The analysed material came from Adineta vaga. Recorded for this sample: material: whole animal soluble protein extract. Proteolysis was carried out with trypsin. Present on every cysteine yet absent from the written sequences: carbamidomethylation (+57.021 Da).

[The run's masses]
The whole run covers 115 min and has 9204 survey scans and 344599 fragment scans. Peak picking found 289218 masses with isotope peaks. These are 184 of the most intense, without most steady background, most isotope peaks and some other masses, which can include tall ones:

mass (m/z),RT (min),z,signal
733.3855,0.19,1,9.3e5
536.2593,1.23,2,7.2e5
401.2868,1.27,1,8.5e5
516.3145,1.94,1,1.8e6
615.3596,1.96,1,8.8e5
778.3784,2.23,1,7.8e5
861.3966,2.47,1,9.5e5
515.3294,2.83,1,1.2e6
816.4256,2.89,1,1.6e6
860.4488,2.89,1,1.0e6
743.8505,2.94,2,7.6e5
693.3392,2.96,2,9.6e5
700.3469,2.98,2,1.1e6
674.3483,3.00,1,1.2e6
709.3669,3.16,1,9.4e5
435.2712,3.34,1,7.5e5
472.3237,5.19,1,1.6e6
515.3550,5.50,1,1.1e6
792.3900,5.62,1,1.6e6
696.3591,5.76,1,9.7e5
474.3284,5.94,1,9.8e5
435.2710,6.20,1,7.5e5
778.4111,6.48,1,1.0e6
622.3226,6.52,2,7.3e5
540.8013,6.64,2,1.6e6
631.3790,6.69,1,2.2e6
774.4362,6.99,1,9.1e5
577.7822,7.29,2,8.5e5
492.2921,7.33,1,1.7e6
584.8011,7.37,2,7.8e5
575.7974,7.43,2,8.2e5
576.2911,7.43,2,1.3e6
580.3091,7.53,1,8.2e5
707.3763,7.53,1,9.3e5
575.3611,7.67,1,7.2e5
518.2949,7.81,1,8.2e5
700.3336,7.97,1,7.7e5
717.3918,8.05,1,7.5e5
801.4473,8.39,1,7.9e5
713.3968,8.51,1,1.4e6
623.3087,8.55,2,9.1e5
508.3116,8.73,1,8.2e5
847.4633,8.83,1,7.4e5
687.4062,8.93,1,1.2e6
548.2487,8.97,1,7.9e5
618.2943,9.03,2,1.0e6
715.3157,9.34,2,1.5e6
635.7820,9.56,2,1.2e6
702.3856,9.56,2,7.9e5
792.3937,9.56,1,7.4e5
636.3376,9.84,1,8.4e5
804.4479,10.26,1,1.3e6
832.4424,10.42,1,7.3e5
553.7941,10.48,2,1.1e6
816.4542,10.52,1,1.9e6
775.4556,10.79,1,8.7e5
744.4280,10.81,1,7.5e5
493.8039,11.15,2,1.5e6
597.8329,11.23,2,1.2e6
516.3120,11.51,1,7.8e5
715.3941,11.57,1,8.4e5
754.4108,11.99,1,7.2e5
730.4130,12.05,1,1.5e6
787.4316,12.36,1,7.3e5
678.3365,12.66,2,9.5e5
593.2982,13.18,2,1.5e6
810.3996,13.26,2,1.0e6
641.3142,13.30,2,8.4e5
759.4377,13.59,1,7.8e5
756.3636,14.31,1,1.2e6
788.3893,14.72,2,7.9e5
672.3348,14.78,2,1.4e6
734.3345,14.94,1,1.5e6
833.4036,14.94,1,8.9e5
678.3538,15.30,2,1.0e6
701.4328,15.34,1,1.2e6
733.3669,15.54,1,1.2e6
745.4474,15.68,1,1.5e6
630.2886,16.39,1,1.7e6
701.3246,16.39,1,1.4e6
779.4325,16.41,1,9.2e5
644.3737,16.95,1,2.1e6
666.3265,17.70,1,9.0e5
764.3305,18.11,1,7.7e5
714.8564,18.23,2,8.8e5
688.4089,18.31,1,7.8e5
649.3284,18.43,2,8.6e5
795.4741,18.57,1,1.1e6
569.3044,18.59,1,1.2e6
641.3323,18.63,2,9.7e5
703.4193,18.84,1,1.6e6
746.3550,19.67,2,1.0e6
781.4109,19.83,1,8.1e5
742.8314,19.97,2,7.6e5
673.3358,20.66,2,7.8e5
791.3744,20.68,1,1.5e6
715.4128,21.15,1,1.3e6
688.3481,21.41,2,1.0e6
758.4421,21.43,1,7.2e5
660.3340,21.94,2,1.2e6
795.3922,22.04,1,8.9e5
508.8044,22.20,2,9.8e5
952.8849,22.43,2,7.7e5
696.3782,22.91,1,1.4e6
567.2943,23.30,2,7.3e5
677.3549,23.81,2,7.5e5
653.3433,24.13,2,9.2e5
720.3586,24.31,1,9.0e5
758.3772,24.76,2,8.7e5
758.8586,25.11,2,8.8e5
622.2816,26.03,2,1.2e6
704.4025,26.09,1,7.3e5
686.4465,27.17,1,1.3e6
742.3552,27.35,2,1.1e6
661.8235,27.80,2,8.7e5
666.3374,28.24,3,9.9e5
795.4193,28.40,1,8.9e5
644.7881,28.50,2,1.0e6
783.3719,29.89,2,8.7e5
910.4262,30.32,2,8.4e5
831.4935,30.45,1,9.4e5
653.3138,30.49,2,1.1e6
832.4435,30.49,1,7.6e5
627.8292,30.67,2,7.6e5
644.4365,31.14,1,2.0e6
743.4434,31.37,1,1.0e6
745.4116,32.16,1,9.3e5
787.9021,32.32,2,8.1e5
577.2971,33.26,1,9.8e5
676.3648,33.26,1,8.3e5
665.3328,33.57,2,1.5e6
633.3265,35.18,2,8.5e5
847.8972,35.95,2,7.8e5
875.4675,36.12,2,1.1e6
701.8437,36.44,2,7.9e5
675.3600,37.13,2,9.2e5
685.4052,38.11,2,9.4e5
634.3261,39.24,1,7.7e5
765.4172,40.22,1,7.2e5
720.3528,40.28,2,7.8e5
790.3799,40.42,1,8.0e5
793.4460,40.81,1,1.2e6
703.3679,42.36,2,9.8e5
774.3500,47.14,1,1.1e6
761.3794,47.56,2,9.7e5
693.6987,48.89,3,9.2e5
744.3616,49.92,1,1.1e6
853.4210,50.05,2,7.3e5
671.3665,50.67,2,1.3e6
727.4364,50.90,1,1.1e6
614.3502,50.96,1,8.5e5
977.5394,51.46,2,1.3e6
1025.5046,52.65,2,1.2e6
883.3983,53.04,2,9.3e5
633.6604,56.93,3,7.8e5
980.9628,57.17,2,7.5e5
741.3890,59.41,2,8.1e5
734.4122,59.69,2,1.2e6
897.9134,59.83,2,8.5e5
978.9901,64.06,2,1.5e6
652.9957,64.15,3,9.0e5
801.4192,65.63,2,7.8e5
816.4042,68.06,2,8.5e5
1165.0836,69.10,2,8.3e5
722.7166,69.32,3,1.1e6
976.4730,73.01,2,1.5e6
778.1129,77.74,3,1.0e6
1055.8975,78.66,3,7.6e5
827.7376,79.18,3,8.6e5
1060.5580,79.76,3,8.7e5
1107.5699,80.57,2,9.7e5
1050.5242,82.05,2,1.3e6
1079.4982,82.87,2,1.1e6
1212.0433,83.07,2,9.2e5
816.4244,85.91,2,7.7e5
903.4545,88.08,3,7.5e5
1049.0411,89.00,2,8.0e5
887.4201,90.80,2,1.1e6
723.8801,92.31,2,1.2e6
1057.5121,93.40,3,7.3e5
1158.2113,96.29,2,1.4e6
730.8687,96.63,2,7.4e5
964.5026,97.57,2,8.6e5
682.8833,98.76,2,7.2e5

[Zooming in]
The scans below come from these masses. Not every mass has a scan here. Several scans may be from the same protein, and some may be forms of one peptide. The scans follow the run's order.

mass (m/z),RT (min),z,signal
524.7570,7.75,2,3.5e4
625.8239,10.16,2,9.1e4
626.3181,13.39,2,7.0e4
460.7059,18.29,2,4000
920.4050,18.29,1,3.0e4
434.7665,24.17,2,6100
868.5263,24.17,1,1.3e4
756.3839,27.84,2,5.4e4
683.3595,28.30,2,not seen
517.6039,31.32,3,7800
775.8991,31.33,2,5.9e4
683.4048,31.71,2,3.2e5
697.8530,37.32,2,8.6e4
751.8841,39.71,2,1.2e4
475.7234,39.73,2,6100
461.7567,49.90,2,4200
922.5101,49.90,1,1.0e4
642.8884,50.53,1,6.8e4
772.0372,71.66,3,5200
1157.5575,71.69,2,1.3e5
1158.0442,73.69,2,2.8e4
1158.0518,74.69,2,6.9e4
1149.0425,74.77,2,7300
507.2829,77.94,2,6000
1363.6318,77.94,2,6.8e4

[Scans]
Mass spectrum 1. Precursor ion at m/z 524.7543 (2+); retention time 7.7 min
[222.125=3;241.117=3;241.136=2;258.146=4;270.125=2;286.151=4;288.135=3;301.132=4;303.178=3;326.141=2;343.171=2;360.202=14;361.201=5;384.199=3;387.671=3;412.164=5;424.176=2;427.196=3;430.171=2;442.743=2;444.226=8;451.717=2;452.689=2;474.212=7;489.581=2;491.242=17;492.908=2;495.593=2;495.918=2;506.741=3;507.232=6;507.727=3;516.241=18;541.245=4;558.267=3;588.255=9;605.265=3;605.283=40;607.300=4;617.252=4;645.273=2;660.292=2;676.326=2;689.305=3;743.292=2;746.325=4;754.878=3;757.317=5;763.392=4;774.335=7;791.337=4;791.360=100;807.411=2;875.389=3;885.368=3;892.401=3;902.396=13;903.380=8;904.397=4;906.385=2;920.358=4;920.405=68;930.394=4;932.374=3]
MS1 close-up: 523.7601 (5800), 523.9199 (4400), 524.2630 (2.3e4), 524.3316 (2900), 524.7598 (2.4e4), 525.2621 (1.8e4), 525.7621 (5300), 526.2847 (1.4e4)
Ranking:
1. KEWNMGQR, very high, 99%
From: Medium-chain specific acyl-CoA dehydrogenase, mitochondrial (EDS130_LOCUS8398, A0A813XX18, Adineta ricciae)
Peaks accounted for:
mz,ion
241.12,b2-NH3
258.15,b2
286.15,y2-NH3
301.13,int(WN)
303.18,y2
343.17,y3-NH3
360.20,y3
387.67,y6-NH3²⁺
412.16,int(EWN-H2O)
427.20,b3-NH3
430.17,int(EWN)
444.23,b3
474.21,y4-NH3
491.24,y4
516.24,p-NH3²⁺
541.25,b4-NH3
558.27,b4
588.26,y5-NH3
605.28,y5
689.31,b5
746.33,b6
774.34,y6-NH3
791.36,y6
902.40,y7-H2O
903.38,y7-NH3
920.41,y7

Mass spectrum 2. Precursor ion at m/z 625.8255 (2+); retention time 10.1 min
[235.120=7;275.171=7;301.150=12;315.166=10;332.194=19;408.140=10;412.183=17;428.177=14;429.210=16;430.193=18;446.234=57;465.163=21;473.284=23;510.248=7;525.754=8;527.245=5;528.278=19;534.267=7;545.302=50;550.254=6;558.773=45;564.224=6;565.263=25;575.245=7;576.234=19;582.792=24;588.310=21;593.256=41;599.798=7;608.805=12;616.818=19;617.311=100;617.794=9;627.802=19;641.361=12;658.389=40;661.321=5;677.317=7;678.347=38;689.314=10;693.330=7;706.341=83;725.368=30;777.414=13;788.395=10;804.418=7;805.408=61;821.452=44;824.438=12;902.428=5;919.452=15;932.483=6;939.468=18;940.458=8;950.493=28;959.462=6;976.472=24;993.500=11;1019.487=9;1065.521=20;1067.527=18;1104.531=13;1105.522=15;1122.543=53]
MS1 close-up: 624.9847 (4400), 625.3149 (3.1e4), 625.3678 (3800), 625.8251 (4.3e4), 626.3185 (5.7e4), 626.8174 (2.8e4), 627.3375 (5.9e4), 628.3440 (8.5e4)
Ranking:
1. KGDEYIVNGQK, very high, 99%
From: Medium-chain specific acyl-CoA dehydrogenase, mitochondrial (EDS130_LOCUS8398, A0A813XX18, Adineta ricciae)
Peaks accounted for:
mz,ion
275.17,y2
301.15,b3
315.17,y3-NH3
332.19,y3
408.14,int(DEY)
412.18,b4-H2O
429.21,y4-NH3
430.19,b4
446.23,y4
465.16,int(GDEY)
528.28,y5-NH3
545.30,y5
565.26,a5
575.25,b5-H2O
576.23,b5-NH3
593.26,b5
616.82,p-H2O²⁺
617.31,p-NH3²⁺
641.36,y6-NH3
658.39,y6
678.35,a6
689.31,b6-NH3
706.34,b6
777.41,a7
804.42,y7-NH3
805.41,b7
821.45,y7
902.43,b8-NH3
919.45,b8
932.48,y8-H2O
950.49,y8
976.47,b9
1065.52,y9
1104.53,b10
1105.52,y10-NH3
1122.54,y10

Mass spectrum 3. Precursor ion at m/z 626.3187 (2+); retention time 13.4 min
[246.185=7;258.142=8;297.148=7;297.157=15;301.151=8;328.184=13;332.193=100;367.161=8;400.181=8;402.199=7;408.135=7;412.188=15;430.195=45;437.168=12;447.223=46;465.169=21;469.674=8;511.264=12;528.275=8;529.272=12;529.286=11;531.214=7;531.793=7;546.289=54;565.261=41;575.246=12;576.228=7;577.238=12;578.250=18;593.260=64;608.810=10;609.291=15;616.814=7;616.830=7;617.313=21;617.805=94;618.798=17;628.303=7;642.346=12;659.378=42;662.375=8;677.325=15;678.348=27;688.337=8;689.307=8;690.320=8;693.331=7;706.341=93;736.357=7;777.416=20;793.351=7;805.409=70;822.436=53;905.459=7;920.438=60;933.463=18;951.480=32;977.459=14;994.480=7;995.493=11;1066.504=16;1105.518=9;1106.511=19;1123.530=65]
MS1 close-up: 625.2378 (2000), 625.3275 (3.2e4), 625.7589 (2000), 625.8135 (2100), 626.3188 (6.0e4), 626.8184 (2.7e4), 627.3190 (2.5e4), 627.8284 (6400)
Compared with scan 2, the neutral mass is about 0.99 Da heavier. The peaks in common include that scan's b3, b4, b5, b6, b7 and y3. Moved by the same mass: scan 2's b8 to 920.44, b9 to 977.46, b10 to 1105.52, y4 to 447.22, y5 to 546.29.
Ranking:
1. KGDEYIVN[Deamidated]GQK, very high, 99%
From: Medium-chain specific acyl-CoA dehydrogenase, mitochondrial (EDS130_LOCUS8398, A0A813XX18, Adineta ricciae)
Peaks accounted for:
mz,ion
258.14,y2-NH3
301.15,b3
328.18,int(IVN[Deamidated])
332.19,y3
400.18,int(VN[Deamidated]GQ)
402.20,a4
412.19,b4-H2O
430.20,b4
447.22,y4
546.29,y5
565.26,a5
575.25,b5-H2O
576.23,b5-NH3
593.26,b5
617.31,p-H2O²⁺
617.81,p-NH3²⁺
642.35,y6-NH3
659.38,y6
678.35,a6
688.34,b6-H2O
706.34,b6
777.42,a7
805.41,b7
822.44,y7
920.44,b8
933.46,y8-H2O
951.48,y8
977.46,b9
1066.50,y9
1105.52,b10
1106.51,y10-NH3
1123.53,y10

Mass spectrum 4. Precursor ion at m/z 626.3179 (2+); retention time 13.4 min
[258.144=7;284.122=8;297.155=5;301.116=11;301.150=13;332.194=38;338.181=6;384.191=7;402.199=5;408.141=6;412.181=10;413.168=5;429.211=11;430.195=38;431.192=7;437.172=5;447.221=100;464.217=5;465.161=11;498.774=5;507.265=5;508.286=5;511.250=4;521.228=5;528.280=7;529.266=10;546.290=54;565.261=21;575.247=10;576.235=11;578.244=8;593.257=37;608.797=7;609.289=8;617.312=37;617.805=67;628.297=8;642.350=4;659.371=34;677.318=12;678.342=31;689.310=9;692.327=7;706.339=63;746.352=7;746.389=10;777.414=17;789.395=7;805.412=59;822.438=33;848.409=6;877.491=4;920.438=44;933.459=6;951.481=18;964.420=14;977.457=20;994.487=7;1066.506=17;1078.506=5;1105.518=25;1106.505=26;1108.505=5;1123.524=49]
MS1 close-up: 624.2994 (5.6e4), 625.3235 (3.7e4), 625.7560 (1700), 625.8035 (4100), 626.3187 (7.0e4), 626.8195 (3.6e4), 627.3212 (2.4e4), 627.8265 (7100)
Same precursor as scan 3 and at about the same time. Shared peaks include that scan's y3, y4, y5, y6, y7, y8, y9 and y10.
Ranking:
1. KGDEYIVN[Deamidated]GQK, very high, 99%
From: Medium-chain specific acyl-CoA dehydrogenase, mitochondrial (EDS130_LOCUS8398, A0A813XX18, Adineta ricciae)
Peaks accounted for:
mz,ion
258.14,y2-NH3
284.12,b3-NH3
301.12,int(N[Deamidated]GQ)
301.15,b3
332.19,y3
402.20,a4
408.14,int(DEY)
412.18,b4-H2O
413.17,b4-NH3
429.21,y4-H2O
430.20,b4
447.22,y4
465.16,int(GDEY)
521.23,int(DEYI)
529.27,y5-NH3
546.29,y5
565.26,a5
575.25,b5-H2O
576.24,b5-NH3
593.26,b5
617.31,p-H2O²⁺
617.81,p-NH3²⁺
642.35,y6-NH3
659.37,y6
678.34,a6
689.31,b6-NH3
706.34,b6
777.41,a7
805.41,b7
822.44,y7
920.44,b8
951.48,y8
977.46,b9
1066.51,y9
1105.52,b10
1106.51,y10-NH3
1123.52,y10

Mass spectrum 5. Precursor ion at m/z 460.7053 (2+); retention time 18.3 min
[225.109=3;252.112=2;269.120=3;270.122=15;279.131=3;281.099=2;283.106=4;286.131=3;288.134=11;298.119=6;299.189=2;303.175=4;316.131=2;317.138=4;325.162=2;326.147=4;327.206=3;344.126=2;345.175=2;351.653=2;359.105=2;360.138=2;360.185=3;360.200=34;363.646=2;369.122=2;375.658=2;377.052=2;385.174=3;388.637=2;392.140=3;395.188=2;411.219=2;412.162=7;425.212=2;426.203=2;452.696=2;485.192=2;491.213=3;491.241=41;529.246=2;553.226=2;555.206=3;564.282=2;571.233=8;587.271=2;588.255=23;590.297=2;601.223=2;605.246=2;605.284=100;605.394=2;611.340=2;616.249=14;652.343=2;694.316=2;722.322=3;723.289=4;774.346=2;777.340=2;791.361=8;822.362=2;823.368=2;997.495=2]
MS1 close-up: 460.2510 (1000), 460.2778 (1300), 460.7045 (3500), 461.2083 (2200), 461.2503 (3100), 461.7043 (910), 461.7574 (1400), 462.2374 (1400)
Compared with scan 1, this peptide measures about 128.10 Da lighter. The peaks in common include scan 1's y2, y3, y4, y5 and y6. Moved by the same mass: scan 1's b3 to 316.13 (b2 here).
Ranking:
1. EWNMGQR, very high, 99%
From: Medium-chain specific acyl-CoA dehydrogenase, mitochondrial (EDS130_LOCUS8398, A0A813XX18, Adineta ricciae)
Peaks accounted for:
mz,ion
288.13,a2
298.12,b2-H2O
303.18,y2
316.13,b2
360.20,y3
412.16,b3-H2O
491.24,y4
588.26,y5-NH3
605.28,y5
774.35,y6-NH3
791.36,y6

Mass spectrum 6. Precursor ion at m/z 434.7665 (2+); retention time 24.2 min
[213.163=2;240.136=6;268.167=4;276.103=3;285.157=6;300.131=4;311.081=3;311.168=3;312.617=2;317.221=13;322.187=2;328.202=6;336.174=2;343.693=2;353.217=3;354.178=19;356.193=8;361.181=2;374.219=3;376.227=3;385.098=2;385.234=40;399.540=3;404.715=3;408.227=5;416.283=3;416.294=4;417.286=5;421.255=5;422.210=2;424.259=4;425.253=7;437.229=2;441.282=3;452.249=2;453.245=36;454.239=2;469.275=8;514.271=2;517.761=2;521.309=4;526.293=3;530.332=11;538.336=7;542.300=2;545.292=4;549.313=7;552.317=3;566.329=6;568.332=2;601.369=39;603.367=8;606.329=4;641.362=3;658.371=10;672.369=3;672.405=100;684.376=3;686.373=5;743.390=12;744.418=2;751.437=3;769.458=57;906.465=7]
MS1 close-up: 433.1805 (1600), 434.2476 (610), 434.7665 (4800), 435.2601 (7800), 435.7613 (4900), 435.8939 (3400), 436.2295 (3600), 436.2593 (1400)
Ranking:
1. VPAANVLGK, very high, 99%
From: Medium-chain specific acyl-CoA dehydrogenase, mitochondrial (EDS130_LOCUS8398, A0A813XX18, Adineta ricciae)
Peaks accounted for:
mz,ion
240.14,int(PAA)
268.17,b3
285.16,int(ANV)
317.22,y3
354.18,int(PAAN)
356.19,int(AANV)
385.23,y8²⁺
416.28,y4
425.25,a5
453.25,b5
530.33,y5
552.32,b6
566.33,int(PAANVL)
601.37,y6
672.41,y7
769.46,y8

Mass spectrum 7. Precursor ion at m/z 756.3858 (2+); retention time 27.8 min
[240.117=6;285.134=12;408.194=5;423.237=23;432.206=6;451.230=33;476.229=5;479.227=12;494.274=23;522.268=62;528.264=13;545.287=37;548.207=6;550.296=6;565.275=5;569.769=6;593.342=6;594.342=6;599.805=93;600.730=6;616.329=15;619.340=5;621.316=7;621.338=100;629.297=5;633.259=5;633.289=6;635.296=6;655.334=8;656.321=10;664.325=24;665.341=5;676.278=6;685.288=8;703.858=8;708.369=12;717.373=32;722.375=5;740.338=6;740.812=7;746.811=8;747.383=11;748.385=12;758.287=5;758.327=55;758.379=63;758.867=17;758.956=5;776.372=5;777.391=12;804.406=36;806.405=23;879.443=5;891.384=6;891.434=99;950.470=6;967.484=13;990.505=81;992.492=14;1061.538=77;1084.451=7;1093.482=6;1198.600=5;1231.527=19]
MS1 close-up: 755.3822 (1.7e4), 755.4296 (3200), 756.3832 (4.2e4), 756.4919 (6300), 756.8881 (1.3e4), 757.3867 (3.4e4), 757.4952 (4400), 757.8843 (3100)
Ranking:
1. ALEHAVSSTAPCIR, very high, 99%
From: Uncharacterized protein (XAT740_LOCUS61414, A0A816HAX5, Adineta ricciae)
Peaks accounted for:
mz,ion
423.24,a4
451.23,b4
494.27,a5
522.27,b5
528.26,y4-NH3
545.29,y4
593.34,a6
599.81,y11²⁺
616.33,y5
621.34,b6
664.33,y12²⁺
708.37,b7
717.37,y6
747.38,p-H2O²⁺
777.39,b8-H2O
804.41,y7
891.43,y8
967.48,b10
990.51,y9
1061.54,y10
1198.60,y11

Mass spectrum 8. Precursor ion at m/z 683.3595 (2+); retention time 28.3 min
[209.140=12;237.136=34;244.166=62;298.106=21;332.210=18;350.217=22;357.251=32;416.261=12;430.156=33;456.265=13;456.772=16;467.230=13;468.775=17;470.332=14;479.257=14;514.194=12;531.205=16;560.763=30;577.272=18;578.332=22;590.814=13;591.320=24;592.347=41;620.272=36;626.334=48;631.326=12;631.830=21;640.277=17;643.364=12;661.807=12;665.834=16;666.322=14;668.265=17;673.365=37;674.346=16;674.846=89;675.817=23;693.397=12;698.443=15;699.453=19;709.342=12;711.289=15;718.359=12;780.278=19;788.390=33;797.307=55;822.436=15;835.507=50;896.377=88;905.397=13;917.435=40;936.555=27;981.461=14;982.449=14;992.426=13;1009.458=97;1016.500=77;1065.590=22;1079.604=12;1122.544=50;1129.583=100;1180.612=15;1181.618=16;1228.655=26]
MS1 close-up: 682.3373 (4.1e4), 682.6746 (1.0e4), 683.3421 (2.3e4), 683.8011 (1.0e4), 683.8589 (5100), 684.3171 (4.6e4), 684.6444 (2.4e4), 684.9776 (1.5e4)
Ranking:
1. HVCNRNDLIPK, moderate, 70%
From: Uncharacterized protein (XAT740_LOCUS55155, A0A816ENH7, Adineta ricciae), if the peptide is right
Peaks accounted for:
mz,ion
209.14,a2
237.14,b2
244.17,y2
357.25,y3
470.33,y4
674.35,p-H2O²⁺
674.85,p-NH3²⁺
896.38,b7
992.43,b8-NH3
1009.46,b8
1122.54,b9
1129.58,y9
1228.66,y10

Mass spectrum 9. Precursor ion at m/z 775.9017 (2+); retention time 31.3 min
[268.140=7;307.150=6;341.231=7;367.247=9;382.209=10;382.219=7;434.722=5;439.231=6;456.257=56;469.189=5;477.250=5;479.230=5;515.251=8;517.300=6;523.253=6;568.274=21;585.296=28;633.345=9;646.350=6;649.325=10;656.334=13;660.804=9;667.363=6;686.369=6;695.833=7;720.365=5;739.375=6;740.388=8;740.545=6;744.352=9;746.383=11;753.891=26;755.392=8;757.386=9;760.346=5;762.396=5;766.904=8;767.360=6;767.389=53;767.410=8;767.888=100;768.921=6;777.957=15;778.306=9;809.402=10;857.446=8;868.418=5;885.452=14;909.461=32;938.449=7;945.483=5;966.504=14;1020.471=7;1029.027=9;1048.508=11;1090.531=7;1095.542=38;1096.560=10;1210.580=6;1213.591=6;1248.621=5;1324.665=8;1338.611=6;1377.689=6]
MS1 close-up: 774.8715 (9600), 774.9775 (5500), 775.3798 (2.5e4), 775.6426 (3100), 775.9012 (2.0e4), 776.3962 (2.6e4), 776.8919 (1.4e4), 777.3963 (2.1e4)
Ranking:
1. RALDEATQYSLQR, very high, 99%
From: Medium-chain specific acyl-CoA dehydrogenase, mitochondrial (EDS130_LOCUS8398, A0A813XX18, Adineta ricciae)
Peaks accounted for:
mz,ion
341.23,b3
439.23,b4-NH3
456.26,b4
568.27,b10²⁺
585.30,b5
649.33,y5-NH3
656.33,b6
739.38,b7-H2O
757.39,b7
766.90,p-H2O²⁺
767.39,p-NH3²⁺
767.41,p-H2O²⁺+i
857.45,a8
868.42,b8-NH3
885.45,b8
966.50,y8
1048.51,b9
1095.54,y9
1210.58,y10
1248.62,b11
1377.69,y12-NH3

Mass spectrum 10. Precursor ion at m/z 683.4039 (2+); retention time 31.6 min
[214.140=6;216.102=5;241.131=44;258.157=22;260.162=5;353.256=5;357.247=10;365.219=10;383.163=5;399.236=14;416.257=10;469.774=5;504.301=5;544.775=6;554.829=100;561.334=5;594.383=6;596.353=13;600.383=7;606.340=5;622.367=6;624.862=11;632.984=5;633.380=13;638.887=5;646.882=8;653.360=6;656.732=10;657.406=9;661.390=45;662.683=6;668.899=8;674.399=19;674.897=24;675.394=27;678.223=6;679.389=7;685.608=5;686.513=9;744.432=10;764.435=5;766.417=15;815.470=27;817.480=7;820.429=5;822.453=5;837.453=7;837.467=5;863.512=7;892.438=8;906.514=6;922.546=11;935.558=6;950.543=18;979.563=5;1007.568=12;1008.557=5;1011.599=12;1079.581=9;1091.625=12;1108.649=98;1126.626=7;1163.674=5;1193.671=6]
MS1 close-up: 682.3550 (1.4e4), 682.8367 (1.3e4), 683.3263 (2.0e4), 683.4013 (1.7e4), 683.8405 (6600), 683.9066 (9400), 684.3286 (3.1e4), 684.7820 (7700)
Ranking: no confident match

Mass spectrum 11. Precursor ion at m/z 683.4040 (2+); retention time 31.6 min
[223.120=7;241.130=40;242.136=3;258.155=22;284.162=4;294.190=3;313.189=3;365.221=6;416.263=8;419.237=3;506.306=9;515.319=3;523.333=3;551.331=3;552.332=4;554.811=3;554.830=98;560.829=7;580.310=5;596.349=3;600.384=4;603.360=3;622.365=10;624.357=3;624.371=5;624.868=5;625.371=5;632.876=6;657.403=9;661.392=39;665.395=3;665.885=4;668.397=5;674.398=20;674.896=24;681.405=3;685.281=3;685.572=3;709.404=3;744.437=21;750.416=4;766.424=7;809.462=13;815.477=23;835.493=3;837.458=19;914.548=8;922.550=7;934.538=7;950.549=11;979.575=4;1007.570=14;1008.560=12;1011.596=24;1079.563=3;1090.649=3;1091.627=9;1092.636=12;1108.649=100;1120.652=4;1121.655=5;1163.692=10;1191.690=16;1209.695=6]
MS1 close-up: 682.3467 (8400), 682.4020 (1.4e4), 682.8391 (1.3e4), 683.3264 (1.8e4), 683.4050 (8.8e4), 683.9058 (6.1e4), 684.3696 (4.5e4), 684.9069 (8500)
Ranking: no confident match

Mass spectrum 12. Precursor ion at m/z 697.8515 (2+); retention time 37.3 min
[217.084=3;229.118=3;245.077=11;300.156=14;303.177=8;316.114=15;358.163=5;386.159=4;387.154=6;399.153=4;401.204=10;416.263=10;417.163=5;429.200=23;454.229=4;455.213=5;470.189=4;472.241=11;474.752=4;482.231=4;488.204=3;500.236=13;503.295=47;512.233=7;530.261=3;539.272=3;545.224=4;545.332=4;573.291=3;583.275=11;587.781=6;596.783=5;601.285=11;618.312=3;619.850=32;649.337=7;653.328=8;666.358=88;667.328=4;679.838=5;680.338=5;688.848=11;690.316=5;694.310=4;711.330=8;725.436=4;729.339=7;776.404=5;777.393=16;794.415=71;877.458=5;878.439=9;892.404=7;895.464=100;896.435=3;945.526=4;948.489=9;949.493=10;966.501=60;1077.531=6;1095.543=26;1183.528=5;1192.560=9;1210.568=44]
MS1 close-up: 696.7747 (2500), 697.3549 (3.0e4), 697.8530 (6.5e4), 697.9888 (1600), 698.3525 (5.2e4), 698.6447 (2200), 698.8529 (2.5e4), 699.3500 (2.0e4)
Compared with scan 9, this peptide measures about 156.10 Da lighter. The peaks in common include that scan's y8, y9 and y10. Shifted by that mass: scan 9's b4 to 300.16 (b3 here), b5 to 429.20 (b4 here), b6 to 500.24 (b5 here), b7 to 601.29 (b6 here), b8 to 729.34 (b7 here).
Ranking:
1. ALDEATQYSLQR, very high, 99%
From: Medium-chain specific acyl-CoA dehydrogenase, mitochondrial (EDS130_LOCUS8398, A0A813XX18, Adineta ricciae)
Peaks accounted for:
mz,ion
217.08,int(DE-CO)
229.12,int(LD)
245.08,int(DE)
300.16,b3
303.18,y2
316.11,int(DEA)
358.16,int(LDE)
401.20,a4
416.26,y3
417.16,int(DEAT)
429.20,b4
472.24,a5
474.75,y8-H2O²⁺
482.23,b5-H2O
500.24,b5
503.30,y4
539.27,y9-H2O²⁺
573.29,a6
583.28,b6-H2O
596.78,y10-H2O²⁺
601.29,b6
649.34,y5-NH3
653.33,y11-H2O²⁺
666.36,y5
688.85,p-H2O²⁺
711.33,b7-H2O
729.34,b7
776.40,y6-H2O
777.39,y6-NH3
794.42,y6
877.46,y7-H2O
878.44,y7-NH3
892.40,b8
895.46,y7
948.49,y8-H2O
949.49,y8-H2O+i
966.50,y8
1077.53,y9-H2O
1095.54,y9
1192.56,y10-H2O
1210.57,y10

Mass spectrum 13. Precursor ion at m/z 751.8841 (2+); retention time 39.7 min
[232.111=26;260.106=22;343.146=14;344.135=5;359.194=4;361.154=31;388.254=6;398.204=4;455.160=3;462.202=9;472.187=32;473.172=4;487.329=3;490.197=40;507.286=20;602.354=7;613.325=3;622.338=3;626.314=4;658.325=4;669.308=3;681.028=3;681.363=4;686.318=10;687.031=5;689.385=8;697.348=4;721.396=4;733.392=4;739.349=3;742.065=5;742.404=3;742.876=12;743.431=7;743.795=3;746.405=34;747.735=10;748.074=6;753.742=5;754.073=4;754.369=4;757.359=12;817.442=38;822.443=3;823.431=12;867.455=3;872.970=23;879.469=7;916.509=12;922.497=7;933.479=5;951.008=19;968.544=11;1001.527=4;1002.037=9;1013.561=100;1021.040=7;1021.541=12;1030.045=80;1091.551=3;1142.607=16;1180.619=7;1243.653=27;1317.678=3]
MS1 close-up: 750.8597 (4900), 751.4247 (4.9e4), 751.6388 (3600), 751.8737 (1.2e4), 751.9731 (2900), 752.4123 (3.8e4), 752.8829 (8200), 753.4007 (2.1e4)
Ranking:
1. CVTEPVAGSDVAGIK, very high, 99%
From: Medium-chain specific acyl-CoA dehydrogenase, mitochondrial (EDS130_LOCUS8398, A0A813XX18, Adineta ricciae)
Peaks accounted for:
mz,ion
232.11,a2
260.11,b2
343.15,b3-H2O
361.15,b3
388.25,y4
462.20,a4
472.19,b4-H2O
487.33,y5
490.20,b4
507.29,y11²⁺
602.35,y6
613.33,y13-H2O²⁺
658.33,a6
686.32,b6
689.39,y7
739.35,b7-H2O
742.88,p-H2O²⁺
746.41,y8
757.36,b7
817.44,y9
916.51,y10
1013.56,y11
1142.61,y12
1243.65,y13

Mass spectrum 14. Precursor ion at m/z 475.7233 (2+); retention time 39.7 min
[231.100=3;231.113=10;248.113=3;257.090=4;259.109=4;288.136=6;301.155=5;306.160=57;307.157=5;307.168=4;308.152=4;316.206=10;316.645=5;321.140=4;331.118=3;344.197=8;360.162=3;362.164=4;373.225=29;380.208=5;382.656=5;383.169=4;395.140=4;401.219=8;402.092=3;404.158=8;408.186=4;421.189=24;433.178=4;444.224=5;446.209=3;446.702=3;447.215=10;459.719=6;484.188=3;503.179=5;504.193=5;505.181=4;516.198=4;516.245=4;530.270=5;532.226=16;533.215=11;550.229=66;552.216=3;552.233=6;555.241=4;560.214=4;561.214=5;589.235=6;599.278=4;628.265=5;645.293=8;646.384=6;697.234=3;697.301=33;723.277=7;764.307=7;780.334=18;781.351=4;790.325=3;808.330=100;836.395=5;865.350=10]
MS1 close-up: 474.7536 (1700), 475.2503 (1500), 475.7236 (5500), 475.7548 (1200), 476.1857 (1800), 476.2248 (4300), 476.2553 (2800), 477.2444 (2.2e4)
Ranking:
1. GLT[Dehydrated]FEDMR, high, 90%
From: Medium-chain specific acyl-CoA dehydrogenase, mitochondrial (EDS130_LOCUS8398, A0A813XX18, Adineta ricciae)
Peaks accounted for:
mz,ion
231.11,int(T[Dehydrated]F)
306.16,y2
344.20,int(LT[Dehydrated]F)
373.23,a4
401.22,b4
404.16,y3-NH3
421.19,y3
447.22,y7²⁺
530.27,b5
532.23,y4-H2O
550.23,y4
645.29,b6
697.30,y5
780.33,y6

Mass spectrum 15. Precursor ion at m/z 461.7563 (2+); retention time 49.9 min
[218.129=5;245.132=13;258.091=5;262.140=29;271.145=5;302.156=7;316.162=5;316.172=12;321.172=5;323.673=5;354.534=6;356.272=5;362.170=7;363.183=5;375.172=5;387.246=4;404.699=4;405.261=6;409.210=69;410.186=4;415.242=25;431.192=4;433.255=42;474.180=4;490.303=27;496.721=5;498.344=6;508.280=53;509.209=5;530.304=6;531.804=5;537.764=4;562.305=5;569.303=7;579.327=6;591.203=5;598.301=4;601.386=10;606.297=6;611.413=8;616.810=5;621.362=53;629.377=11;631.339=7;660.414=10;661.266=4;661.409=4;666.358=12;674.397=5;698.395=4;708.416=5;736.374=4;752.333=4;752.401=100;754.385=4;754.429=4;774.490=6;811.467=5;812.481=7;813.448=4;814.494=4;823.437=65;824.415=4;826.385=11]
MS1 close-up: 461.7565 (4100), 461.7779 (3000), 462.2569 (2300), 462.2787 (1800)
Ranking:
1. VAMLVFDK, very high, 99%
From: Medium-chain specific acyl-CoA dehydrogenase, mitochondrial (EDS130_LOCUS8398, A0A813XX18, Adineta ricciae)
Peaks accounted for:
mz,ion
245.13,int(ML)
262.14,y2
302.16,b3
316.17,int(AML)
362.17,int(VFD)
387.25,a4
409.21,y3
415.24,b4
508.28,y4
621.36,y5
752.40,y6
823.44,y7

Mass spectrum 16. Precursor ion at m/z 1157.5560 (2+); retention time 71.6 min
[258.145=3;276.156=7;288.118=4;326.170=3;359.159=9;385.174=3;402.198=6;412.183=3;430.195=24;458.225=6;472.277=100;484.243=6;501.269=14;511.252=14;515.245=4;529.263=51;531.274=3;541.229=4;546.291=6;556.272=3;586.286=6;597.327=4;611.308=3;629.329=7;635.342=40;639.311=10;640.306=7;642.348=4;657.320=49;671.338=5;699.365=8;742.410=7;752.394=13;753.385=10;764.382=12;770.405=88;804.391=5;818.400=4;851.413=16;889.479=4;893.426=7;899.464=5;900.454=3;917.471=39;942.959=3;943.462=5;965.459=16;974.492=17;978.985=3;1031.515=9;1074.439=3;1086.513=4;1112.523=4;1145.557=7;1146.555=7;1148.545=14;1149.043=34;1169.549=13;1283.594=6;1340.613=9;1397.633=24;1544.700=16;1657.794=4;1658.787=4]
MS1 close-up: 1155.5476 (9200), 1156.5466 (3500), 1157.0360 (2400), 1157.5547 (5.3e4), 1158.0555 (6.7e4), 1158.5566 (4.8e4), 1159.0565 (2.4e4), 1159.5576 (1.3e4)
Ranking:
1. AATDAVQIFGGNGFNSEYPVEK, very high, 99%
From: Medium-chain specific acyl-CoA dehydrogenase, mitochondrial (EDS130_LOCUS8398, A0A813XX18, Adineta ricciae)
Peaks accounted for:
mz,ion
258.15,y2-H2O
276.16,y2
288.12,int(ATD)
326.17,int(PVE)
359.16,b4
402.20,a5
412.18,b5-H2O
430.20,b5
472.28,y4
501.27,a6
511.25,b6-H2O
529.26,b6
629.33,a7
635.34,y5
639.31,b7-H2O
657.32,b7
742.41,a8
752.39,b8-H2O
753.39,b8-NH3
764.38,y6
770.41,b8
851.41,y7
889.48,a9
893.43,y16²⁺
899.46,b9-H2O
900.45,b9-NH3
917.47,b9
942.96,y17²⁺
943.46,y17²⁺+i
965.46,y8
974.49,b10
1031.52,b11
1086.51,y20²⁺
1112.52,y9
1145.56,b12
1146.56,b12+i
1148.55,p-H2O²⁺
1149.04,p-NH3²⁺
1169.55,y10
1283.59,y11
1340.61,y12
1397.63,y13
1544.70,y14
1657.79,y15
1658.79,y15+i

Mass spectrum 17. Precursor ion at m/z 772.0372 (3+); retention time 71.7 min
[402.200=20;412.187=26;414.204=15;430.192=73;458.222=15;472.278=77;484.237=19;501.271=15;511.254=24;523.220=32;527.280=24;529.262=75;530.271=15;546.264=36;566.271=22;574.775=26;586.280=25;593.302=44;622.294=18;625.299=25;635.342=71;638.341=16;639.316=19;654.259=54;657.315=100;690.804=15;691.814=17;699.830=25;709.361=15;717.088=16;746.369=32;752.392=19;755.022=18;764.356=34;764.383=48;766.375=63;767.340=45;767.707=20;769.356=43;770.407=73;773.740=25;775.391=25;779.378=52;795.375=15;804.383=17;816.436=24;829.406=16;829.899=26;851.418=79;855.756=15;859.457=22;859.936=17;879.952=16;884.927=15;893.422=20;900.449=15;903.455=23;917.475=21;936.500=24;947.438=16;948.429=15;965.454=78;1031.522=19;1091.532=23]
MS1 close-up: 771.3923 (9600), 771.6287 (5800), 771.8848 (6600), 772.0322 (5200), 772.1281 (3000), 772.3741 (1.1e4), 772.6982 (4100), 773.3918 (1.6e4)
The same neutral mass as scan 16, at another charge and at about the same time. Shared peaks include scan 16's b9, b11, y4, y5, y6, y7, y8 and y16²⁺.
Ranking:
1. AATDAVQIFGGNGFNSEYPVEK, very high, 99%
From: Medium-chain specific acyl-CoA dehydrogenase, mitochondrial (EDS130_LOCUS8398, A0A813XX18, Adineta ricciae)
Peaks accounted for:
mz,ion
402.20,a5
412.19,b5-H2O
430.19,b5
472.28,y4
501.27,a6
511.25,b6-H2O
529.26,b6
635.34,y5
639.32,b7-H2O
657.32,b7
690.80,y13-NH3²⁺
746.37,y6-H2O
752.39,b8-H2O
764.36,y14-NH3²⁺
764.38,y6
766.38,p-NH3³⁺
770.41,b8
829.41,y15²⁺
851.42,y7
884.93,y16-NH3²⁺
893.42,y16²⁺
900.45,b9-NH3
917.48,b9
947.44,y8-H2O
948.43,y8-NH3
965.45,y8
1031.52,b11

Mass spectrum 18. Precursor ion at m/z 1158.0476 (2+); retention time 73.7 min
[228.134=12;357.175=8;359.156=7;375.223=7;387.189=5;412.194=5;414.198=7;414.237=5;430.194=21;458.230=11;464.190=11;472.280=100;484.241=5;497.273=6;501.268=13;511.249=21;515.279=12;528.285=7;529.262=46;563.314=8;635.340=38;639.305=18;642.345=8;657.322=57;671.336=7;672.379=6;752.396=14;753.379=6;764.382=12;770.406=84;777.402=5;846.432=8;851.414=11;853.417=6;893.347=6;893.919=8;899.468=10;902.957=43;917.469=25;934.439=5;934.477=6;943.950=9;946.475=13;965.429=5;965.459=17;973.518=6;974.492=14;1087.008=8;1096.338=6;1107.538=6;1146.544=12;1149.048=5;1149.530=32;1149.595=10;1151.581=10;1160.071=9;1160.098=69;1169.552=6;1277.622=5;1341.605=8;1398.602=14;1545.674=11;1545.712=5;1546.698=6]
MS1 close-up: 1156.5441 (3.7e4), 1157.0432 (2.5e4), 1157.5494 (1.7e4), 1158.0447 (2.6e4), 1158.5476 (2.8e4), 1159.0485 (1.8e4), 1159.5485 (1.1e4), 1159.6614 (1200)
Compared with scan 16, the neutral mass is about 0.98 Da heavier. Shared peaks include that scan's b9, b10, y4, y5, y6, y7, y8 and y10. Shifted by that mass, divided by the ion's charge: that scan's b12 to 1146.54, y12 to 1341.61, y13 to 1398.60, y14 to 1545.67, y16²⁺ to 893.92.
Ranking:
1. AATDAVQIFGGN[Deamidated]GFNSEYPVEK, very high, 98%
From: Medium-chain specific acyl-CoA dehydrogenase, mitochondrial (EDS130_LOCUS8398, A0A813XX18, Adineta ricciae)
Peaks accounted for:
mz,ion
228.13,int(VQ)
359.16,b4
375.22,y3
387.19,int(TDAV)
414.20,int(DAVQ)
430.19,b5
472.28,y4
501.27,a6
511.25,b6-H2O
529.26,b6
635.34,y5
639.31,b7-H2O
657.32,b7
752.40,b8-H2O
753.38,b8-NH3
764.38,y6
770.41,b8
851.41,y7
893.92,y16²⁺
899.47,b9-H2O
917.47,b9
934.44,y17-H2O²⁺
965.46,y8
974.49,b10
1087.01,y20²⁺
1146.54,b12
1149.05,p-H2O²⁺
1149.53,p-NH3²⁺
1169.55,y10
1341.61,y12
1398.60,y13
1545.67,y14

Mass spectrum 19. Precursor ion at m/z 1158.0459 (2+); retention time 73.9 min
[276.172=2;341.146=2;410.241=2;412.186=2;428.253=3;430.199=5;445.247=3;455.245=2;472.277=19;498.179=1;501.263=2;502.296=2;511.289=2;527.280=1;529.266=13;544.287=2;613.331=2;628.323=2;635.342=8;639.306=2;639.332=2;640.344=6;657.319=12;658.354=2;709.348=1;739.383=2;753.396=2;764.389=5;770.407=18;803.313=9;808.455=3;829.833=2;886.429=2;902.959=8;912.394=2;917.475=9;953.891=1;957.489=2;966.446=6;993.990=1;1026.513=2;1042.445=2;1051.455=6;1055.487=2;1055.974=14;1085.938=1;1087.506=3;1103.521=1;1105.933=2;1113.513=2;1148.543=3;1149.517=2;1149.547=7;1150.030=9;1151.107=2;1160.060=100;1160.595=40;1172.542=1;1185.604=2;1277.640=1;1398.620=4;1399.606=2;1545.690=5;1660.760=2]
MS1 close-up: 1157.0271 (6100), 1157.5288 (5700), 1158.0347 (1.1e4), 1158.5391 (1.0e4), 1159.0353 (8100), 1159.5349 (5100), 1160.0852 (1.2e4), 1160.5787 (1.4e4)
The same precursor as scan 18 and at about the same time. A modification may sit on another residue here, which would move the fragments between the two sites. Shared peaks include that scan's b7, b8, b9, y4, y5, y6, y13 and y14.
Ranking:
1. AATDAVQIFGGNGFN[Deamidated]SEYPVEK, high, 85%
From: Medium-chain specific acyl-CoA dehydrogenase, mitochondrial (EDS130_LOCUS8398, A0A813XX18, Adineta ricciae)
Peaks accounted for:
mz,ion
341.15,b4-H2O
412.19,b5-H2O
430.20,b5
472.28,y4
529.27,b6
635.34,y5
639.31,b7-H2O
657.32,b7
764.39,y6
770.41,b8
917.48,b9
966.45,y8
1113.51,y9
1398.62,y13
1545.69,y14

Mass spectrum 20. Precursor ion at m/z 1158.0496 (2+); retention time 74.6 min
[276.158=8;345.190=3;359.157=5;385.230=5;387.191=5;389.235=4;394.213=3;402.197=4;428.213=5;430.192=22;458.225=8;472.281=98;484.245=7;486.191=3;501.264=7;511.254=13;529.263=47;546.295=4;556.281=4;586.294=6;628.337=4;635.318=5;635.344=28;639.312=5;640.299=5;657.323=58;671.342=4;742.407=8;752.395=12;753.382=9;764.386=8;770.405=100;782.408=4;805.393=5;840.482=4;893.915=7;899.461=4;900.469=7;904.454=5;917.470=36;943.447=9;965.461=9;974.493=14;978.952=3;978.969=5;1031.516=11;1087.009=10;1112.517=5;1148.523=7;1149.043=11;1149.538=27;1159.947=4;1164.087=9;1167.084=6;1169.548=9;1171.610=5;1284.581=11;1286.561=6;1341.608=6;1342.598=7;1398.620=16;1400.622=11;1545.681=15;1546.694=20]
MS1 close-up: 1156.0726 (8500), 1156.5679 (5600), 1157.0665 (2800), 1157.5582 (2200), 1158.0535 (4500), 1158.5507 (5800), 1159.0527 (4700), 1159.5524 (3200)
Same precursor as scan 18. The peaks in common include that scan's y6, y8, y10, y12, y13, y14, y16²⁺ and y20²⁺.
Ranking:
1. AATDAVQIFGGN[Deamidated]GFNSEYPVEK, very high, 99%
From: Medium-chain specific acyl-CoA dehydrogenase, mitochondrial (EDS130_LOCUS8398, A0A813XX18, Adineta ricciae)
Peaks accounted for:
mz,ion
276.16,y2
359.16,b4
402.20,a5
430.19,b5
472.28,y4
501.26,a6
511.25,b6-H2O
529.26,b6
635.34,y5
639.31,b7-H2O
640.30,b7-NH3
657.32,b7
742.41,a8
752.40,b8-H2O
753.38,b8-NH3
764.39,y6
770.41,b8
893.92,y16²⁺
899.46,b9-H2O
917.47,b9
943.45,y17²⁺
965.46,y8
974.49,b10
978.97,y18²⁺
1031.52,b11
1087.01,y20²⁺
1112.52,y9
1149.04,p-H2O²⁺
1149.54,p-NH3²⁺
1169.55,y10
1284.58,y11
1341.61,y12
1398.62,y13
1545.68,y14
1546.69,y14+i

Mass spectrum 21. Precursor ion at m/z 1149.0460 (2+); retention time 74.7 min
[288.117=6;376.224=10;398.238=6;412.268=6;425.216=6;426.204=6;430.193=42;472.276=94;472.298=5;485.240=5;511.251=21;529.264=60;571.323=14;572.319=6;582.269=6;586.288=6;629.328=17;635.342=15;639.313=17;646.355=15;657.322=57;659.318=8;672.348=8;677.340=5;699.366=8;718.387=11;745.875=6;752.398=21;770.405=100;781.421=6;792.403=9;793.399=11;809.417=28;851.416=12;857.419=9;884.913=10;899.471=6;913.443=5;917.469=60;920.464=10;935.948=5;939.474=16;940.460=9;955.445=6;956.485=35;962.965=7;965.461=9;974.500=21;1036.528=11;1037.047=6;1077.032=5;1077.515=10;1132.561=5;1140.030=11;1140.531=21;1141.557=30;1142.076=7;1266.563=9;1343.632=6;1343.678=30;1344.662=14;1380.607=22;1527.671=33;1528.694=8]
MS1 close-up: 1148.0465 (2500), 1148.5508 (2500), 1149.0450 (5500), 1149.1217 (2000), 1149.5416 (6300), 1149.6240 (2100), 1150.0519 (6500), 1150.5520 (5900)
Against scan 17, this peptide measures about 17.01 Da lighter. Recurring here: that scan's b6, b7, b8, b9, y4, y5, y7 and y8. Shifted by that mass, divided by the ion's charge: scan 17's y16²⁺ to 884.91.
Ranking:
1. AATDAVQIFGGN[Ammonia-loss]GFNSEYPVEK, moderate, 65%
From: Medium-chain specific acyl-CoA dehydrogenase, mitochondrial (EDS130_LOCUS8398, A0A813XX18, Adineta ricciae), if the peptide is right
Peaks accounted for:
mz,ion
288.12,int(ATD)
430.19,b5
472.28,y4
511.25,b6-H2O
529.26,b6
629.33,a7
635.34,y5
639.31,b7-H2O
657.32,b7
752.40,b8-H2O
770.41,b8
851.42,y7
884.91,y16²⁺
899.47,b9-H2O
917.47,b9
956.49,b10-H2O
965.46,y8
974.50,b10
1140.03,p-H2O²⁺
1140.53,p-NH3²⁺
1266.56,y11
1380.61,y13
1527.67,y14

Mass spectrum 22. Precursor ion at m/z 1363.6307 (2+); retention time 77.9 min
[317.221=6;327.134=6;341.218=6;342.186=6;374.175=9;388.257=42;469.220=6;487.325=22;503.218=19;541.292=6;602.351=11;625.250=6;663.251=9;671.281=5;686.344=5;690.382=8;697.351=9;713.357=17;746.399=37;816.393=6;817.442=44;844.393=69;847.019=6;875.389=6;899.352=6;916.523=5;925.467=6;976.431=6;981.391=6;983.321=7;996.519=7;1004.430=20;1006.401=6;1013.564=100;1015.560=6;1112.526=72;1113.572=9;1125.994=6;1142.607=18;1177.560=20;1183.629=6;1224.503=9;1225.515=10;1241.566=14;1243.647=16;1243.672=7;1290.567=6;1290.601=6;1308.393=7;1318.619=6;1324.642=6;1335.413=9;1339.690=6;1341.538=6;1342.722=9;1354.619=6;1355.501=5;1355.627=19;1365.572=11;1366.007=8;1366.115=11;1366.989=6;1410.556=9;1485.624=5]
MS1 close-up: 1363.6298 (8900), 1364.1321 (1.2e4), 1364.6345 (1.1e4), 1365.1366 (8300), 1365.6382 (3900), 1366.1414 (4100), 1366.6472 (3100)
Against scan 13, the neutral mass is about 1223.49 Da heavier. The peaks in common include scan 13's y5, y6, y8, y9, y10, y11, y12 and y13.
Ranking:
1. MIEEPLMCGYCVTEPVAGSDVAGIK, very high, 99%
From: Medium-chain specific acyl-CoA dehydrogenase, mitochondrial (EDS130_LOCUS8398, A0A813XX18, Adineta ricciae)
Peaks accounted for:
mz,ion
317.22,y3
341.22,int(VAGI)
342.19,int(PLM)
374.18,b3
388.26,y4
487.33,y5
503.22,b4
602.35,y6
713.36,b6
746.40,y8
817.44,y9
844.39,b7
916.52,y10
976.43,a8
1004.43,b8
1013.56,y11
1112.53,y21²⁺
1142.61,y12
1224.50,b10
1225.52,b10+i
1241.57,y23²⁺
1243.65,y13
1342.72,y14
1354.62,p-H2O²⁺

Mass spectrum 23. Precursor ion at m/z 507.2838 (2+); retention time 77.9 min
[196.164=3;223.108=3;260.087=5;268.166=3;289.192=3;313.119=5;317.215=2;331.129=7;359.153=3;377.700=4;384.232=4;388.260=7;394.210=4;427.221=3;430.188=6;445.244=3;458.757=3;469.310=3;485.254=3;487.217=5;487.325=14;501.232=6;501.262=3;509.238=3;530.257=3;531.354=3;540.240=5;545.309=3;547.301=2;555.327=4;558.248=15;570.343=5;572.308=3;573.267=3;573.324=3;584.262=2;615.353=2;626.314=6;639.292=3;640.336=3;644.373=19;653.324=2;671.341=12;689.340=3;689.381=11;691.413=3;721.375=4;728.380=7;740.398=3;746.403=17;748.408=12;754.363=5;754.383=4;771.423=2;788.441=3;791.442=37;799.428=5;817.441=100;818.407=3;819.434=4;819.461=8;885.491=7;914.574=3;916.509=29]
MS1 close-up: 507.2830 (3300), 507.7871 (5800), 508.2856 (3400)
Compared with scan 13, the neutral mass is about 489.20 Da lighter. Recurring here: that scan's y4, y5, y7, y8, y9 and y10. Moved by the same mass: scan 13's b7 to 268.17 (b3 here).
Ranking:
1. PVAGSDVAGIK, very high, 99%
From: Medium-chain specific acyl-CoA dehydrogenase, mitochondrial (EDS130_LOCUS8398, A0A813XX18, Adineta ricciae)
Peaks accounted for:
mz,ion
260.09,int(GSD)
268.17,b3
317.22,y3
359.15,int(GSDV)
388.26,y4
394.21,b5-H2O
458.76,y10²⁺
487.33,y5
509.24,b6-H2O
626.31,b7
689.38,y7
746.40,y8
754.36,b9
799.43,y9-H2O
817.44,y9
916.51,y10

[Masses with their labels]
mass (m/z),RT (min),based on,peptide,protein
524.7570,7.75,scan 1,KEWNMGQR,"Medium-chain specific acyl-CoA dehydrogenase, mitochondrial (A0A813XX18)"
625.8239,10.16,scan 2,KGDEYIVNGQK,"Medium-chain specific acyl-CoA dehydrogenase, mitochondrial (A0A813XX18)"
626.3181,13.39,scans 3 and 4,KGDEYIVN[Deamidated]GQK,"Medium-chain specific acyl-CoA dehydrogenase, mitochondrial (A0A813XX18)"
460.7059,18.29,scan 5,EWNMGQR,"Medium-chain specific acyl-CoA dehydrogenase, mitochondrial (A0A813XX18)"
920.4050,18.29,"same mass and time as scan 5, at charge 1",EWNMGQR,"Medium-chain specific acyl-CoA dehydrogenase, mitochondrial (A0A813XX18)"
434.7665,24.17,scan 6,VPAANVLGK,"Medium-chain specific acyl-CoA dehydrogenase, mitochondrial (A0A813XX18)"
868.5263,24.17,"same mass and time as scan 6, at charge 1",VPAANVLGK,"Medium-chain specific acyl-CoA dehydrogenase, mitochondrial (A0A813XX18)"
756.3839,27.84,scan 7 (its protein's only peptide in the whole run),ALEHAVSSTAPCIR,Uncharacterized protein (A0A816HAX5) (rests on one peptide)
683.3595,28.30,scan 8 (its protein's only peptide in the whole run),HVCNRNDLIPK (uncertain),"Uncharacterized protein (A0A816ENH7), if the peptide is right (rests on one peptide)"
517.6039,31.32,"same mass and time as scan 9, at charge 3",RALDEATQYSLQR,"Medium-chain specific acyl-CoA dehydrogenase, mitochondrial (A0A813XX18)"
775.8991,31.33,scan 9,RALDEATQYSLQR,"Medium-chain specific acyl-CoA dehydrogenase, mitochondrial (A0A813XX18)"
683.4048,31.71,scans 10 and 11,not assigned,-
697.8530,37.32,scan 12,ALDEATQYSLQR,"Medium-chain specific acyl-CoA dehydrogenase, mitochondrial (A0A813XX18)"
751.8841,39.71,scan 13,CVTEPVAGSDVAGIK,"Medium-chain specific acyl-CoA dehydrogenase, mitochondrial (A0A813XX18)"
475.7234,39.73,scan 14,GLT[Dehydrated]FEDMR,"Medium-chain specific acyl-CoA dehydrogenase, mitochondrial (A0A813XX18)"
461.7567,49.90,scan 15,VAMLVFDK,"Medium-chain specific acyl-CoA dehydrogenase, mitochondrial (A0A813XX18)"
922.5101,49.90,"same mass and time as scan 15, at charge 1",VAMLVFDK,"Medium-chain specific acyl-CoA dehydrogenase, mitochondrial (A0A813XX18)"
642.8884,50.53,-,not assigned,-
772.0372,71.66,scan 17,AATDAVQIFGGNGFNSEYPVEK,"Medium-chain specific acyl-CoA dehydrogenase, mitochondrial (A0A813XX18)"
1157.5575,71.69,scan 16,AATDAVQIFGGNGFNSEYPVEK,"Medium-chain specific acyl-CoA dehydrogenase, mitochondrial (A0A813XX18)"
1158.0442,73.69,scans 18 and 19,AATDAVQIFGGN[Deamidated]GFNSEYPVEK,"Medium-chain specific acyl-CoA dehydrogenase, mitochondrial (A0A813XX18)"
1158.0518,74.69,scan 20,AATDAVQIFGGN[Deamidated]GFNSEYPVEK,"Medium-chain specific acyl-CoA dehydrogenase, mitochondrial (A0A813XX18)"
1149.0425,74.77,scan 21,AATDAVQIFGGN[Ammonia-loss]GFNSEYPVEK (uncertain),"Medium-chain specific acyl-CoA dehydrogenase, mitochondrial (A0A813XX18), if the peptide is right"
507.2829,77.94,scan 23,PVAGSDVAGIK,"Medium-chain specific acyl-CoA dehydrogenase, mitochondrial (A0A813XX18)"
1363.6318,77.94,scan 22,MIEEPLMCGYCVTEPVAGSDVAGIK,"Medium-chain specific acyl-CoA dehydrogenase, mitochondrial (A0A813XX18)"

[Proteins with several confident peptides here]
- Scans 1, 2, 3, 4, 5, 6, 9, 12, 13, 14, 15, 16, 17, 18, 19, 20, 22 and 23: 12 peptides of Medium-chain specific acyl-CoA dehydrogenase, mitochondrial (EDS130_LOCUS8398, A0A813XX18, Adineta ricciae). These scans cover residues 152-176, 182-192, 255-262, 268-284, 291-298, 313-325 and 387-408 of its 443 residues. Scan 21 may belong here too.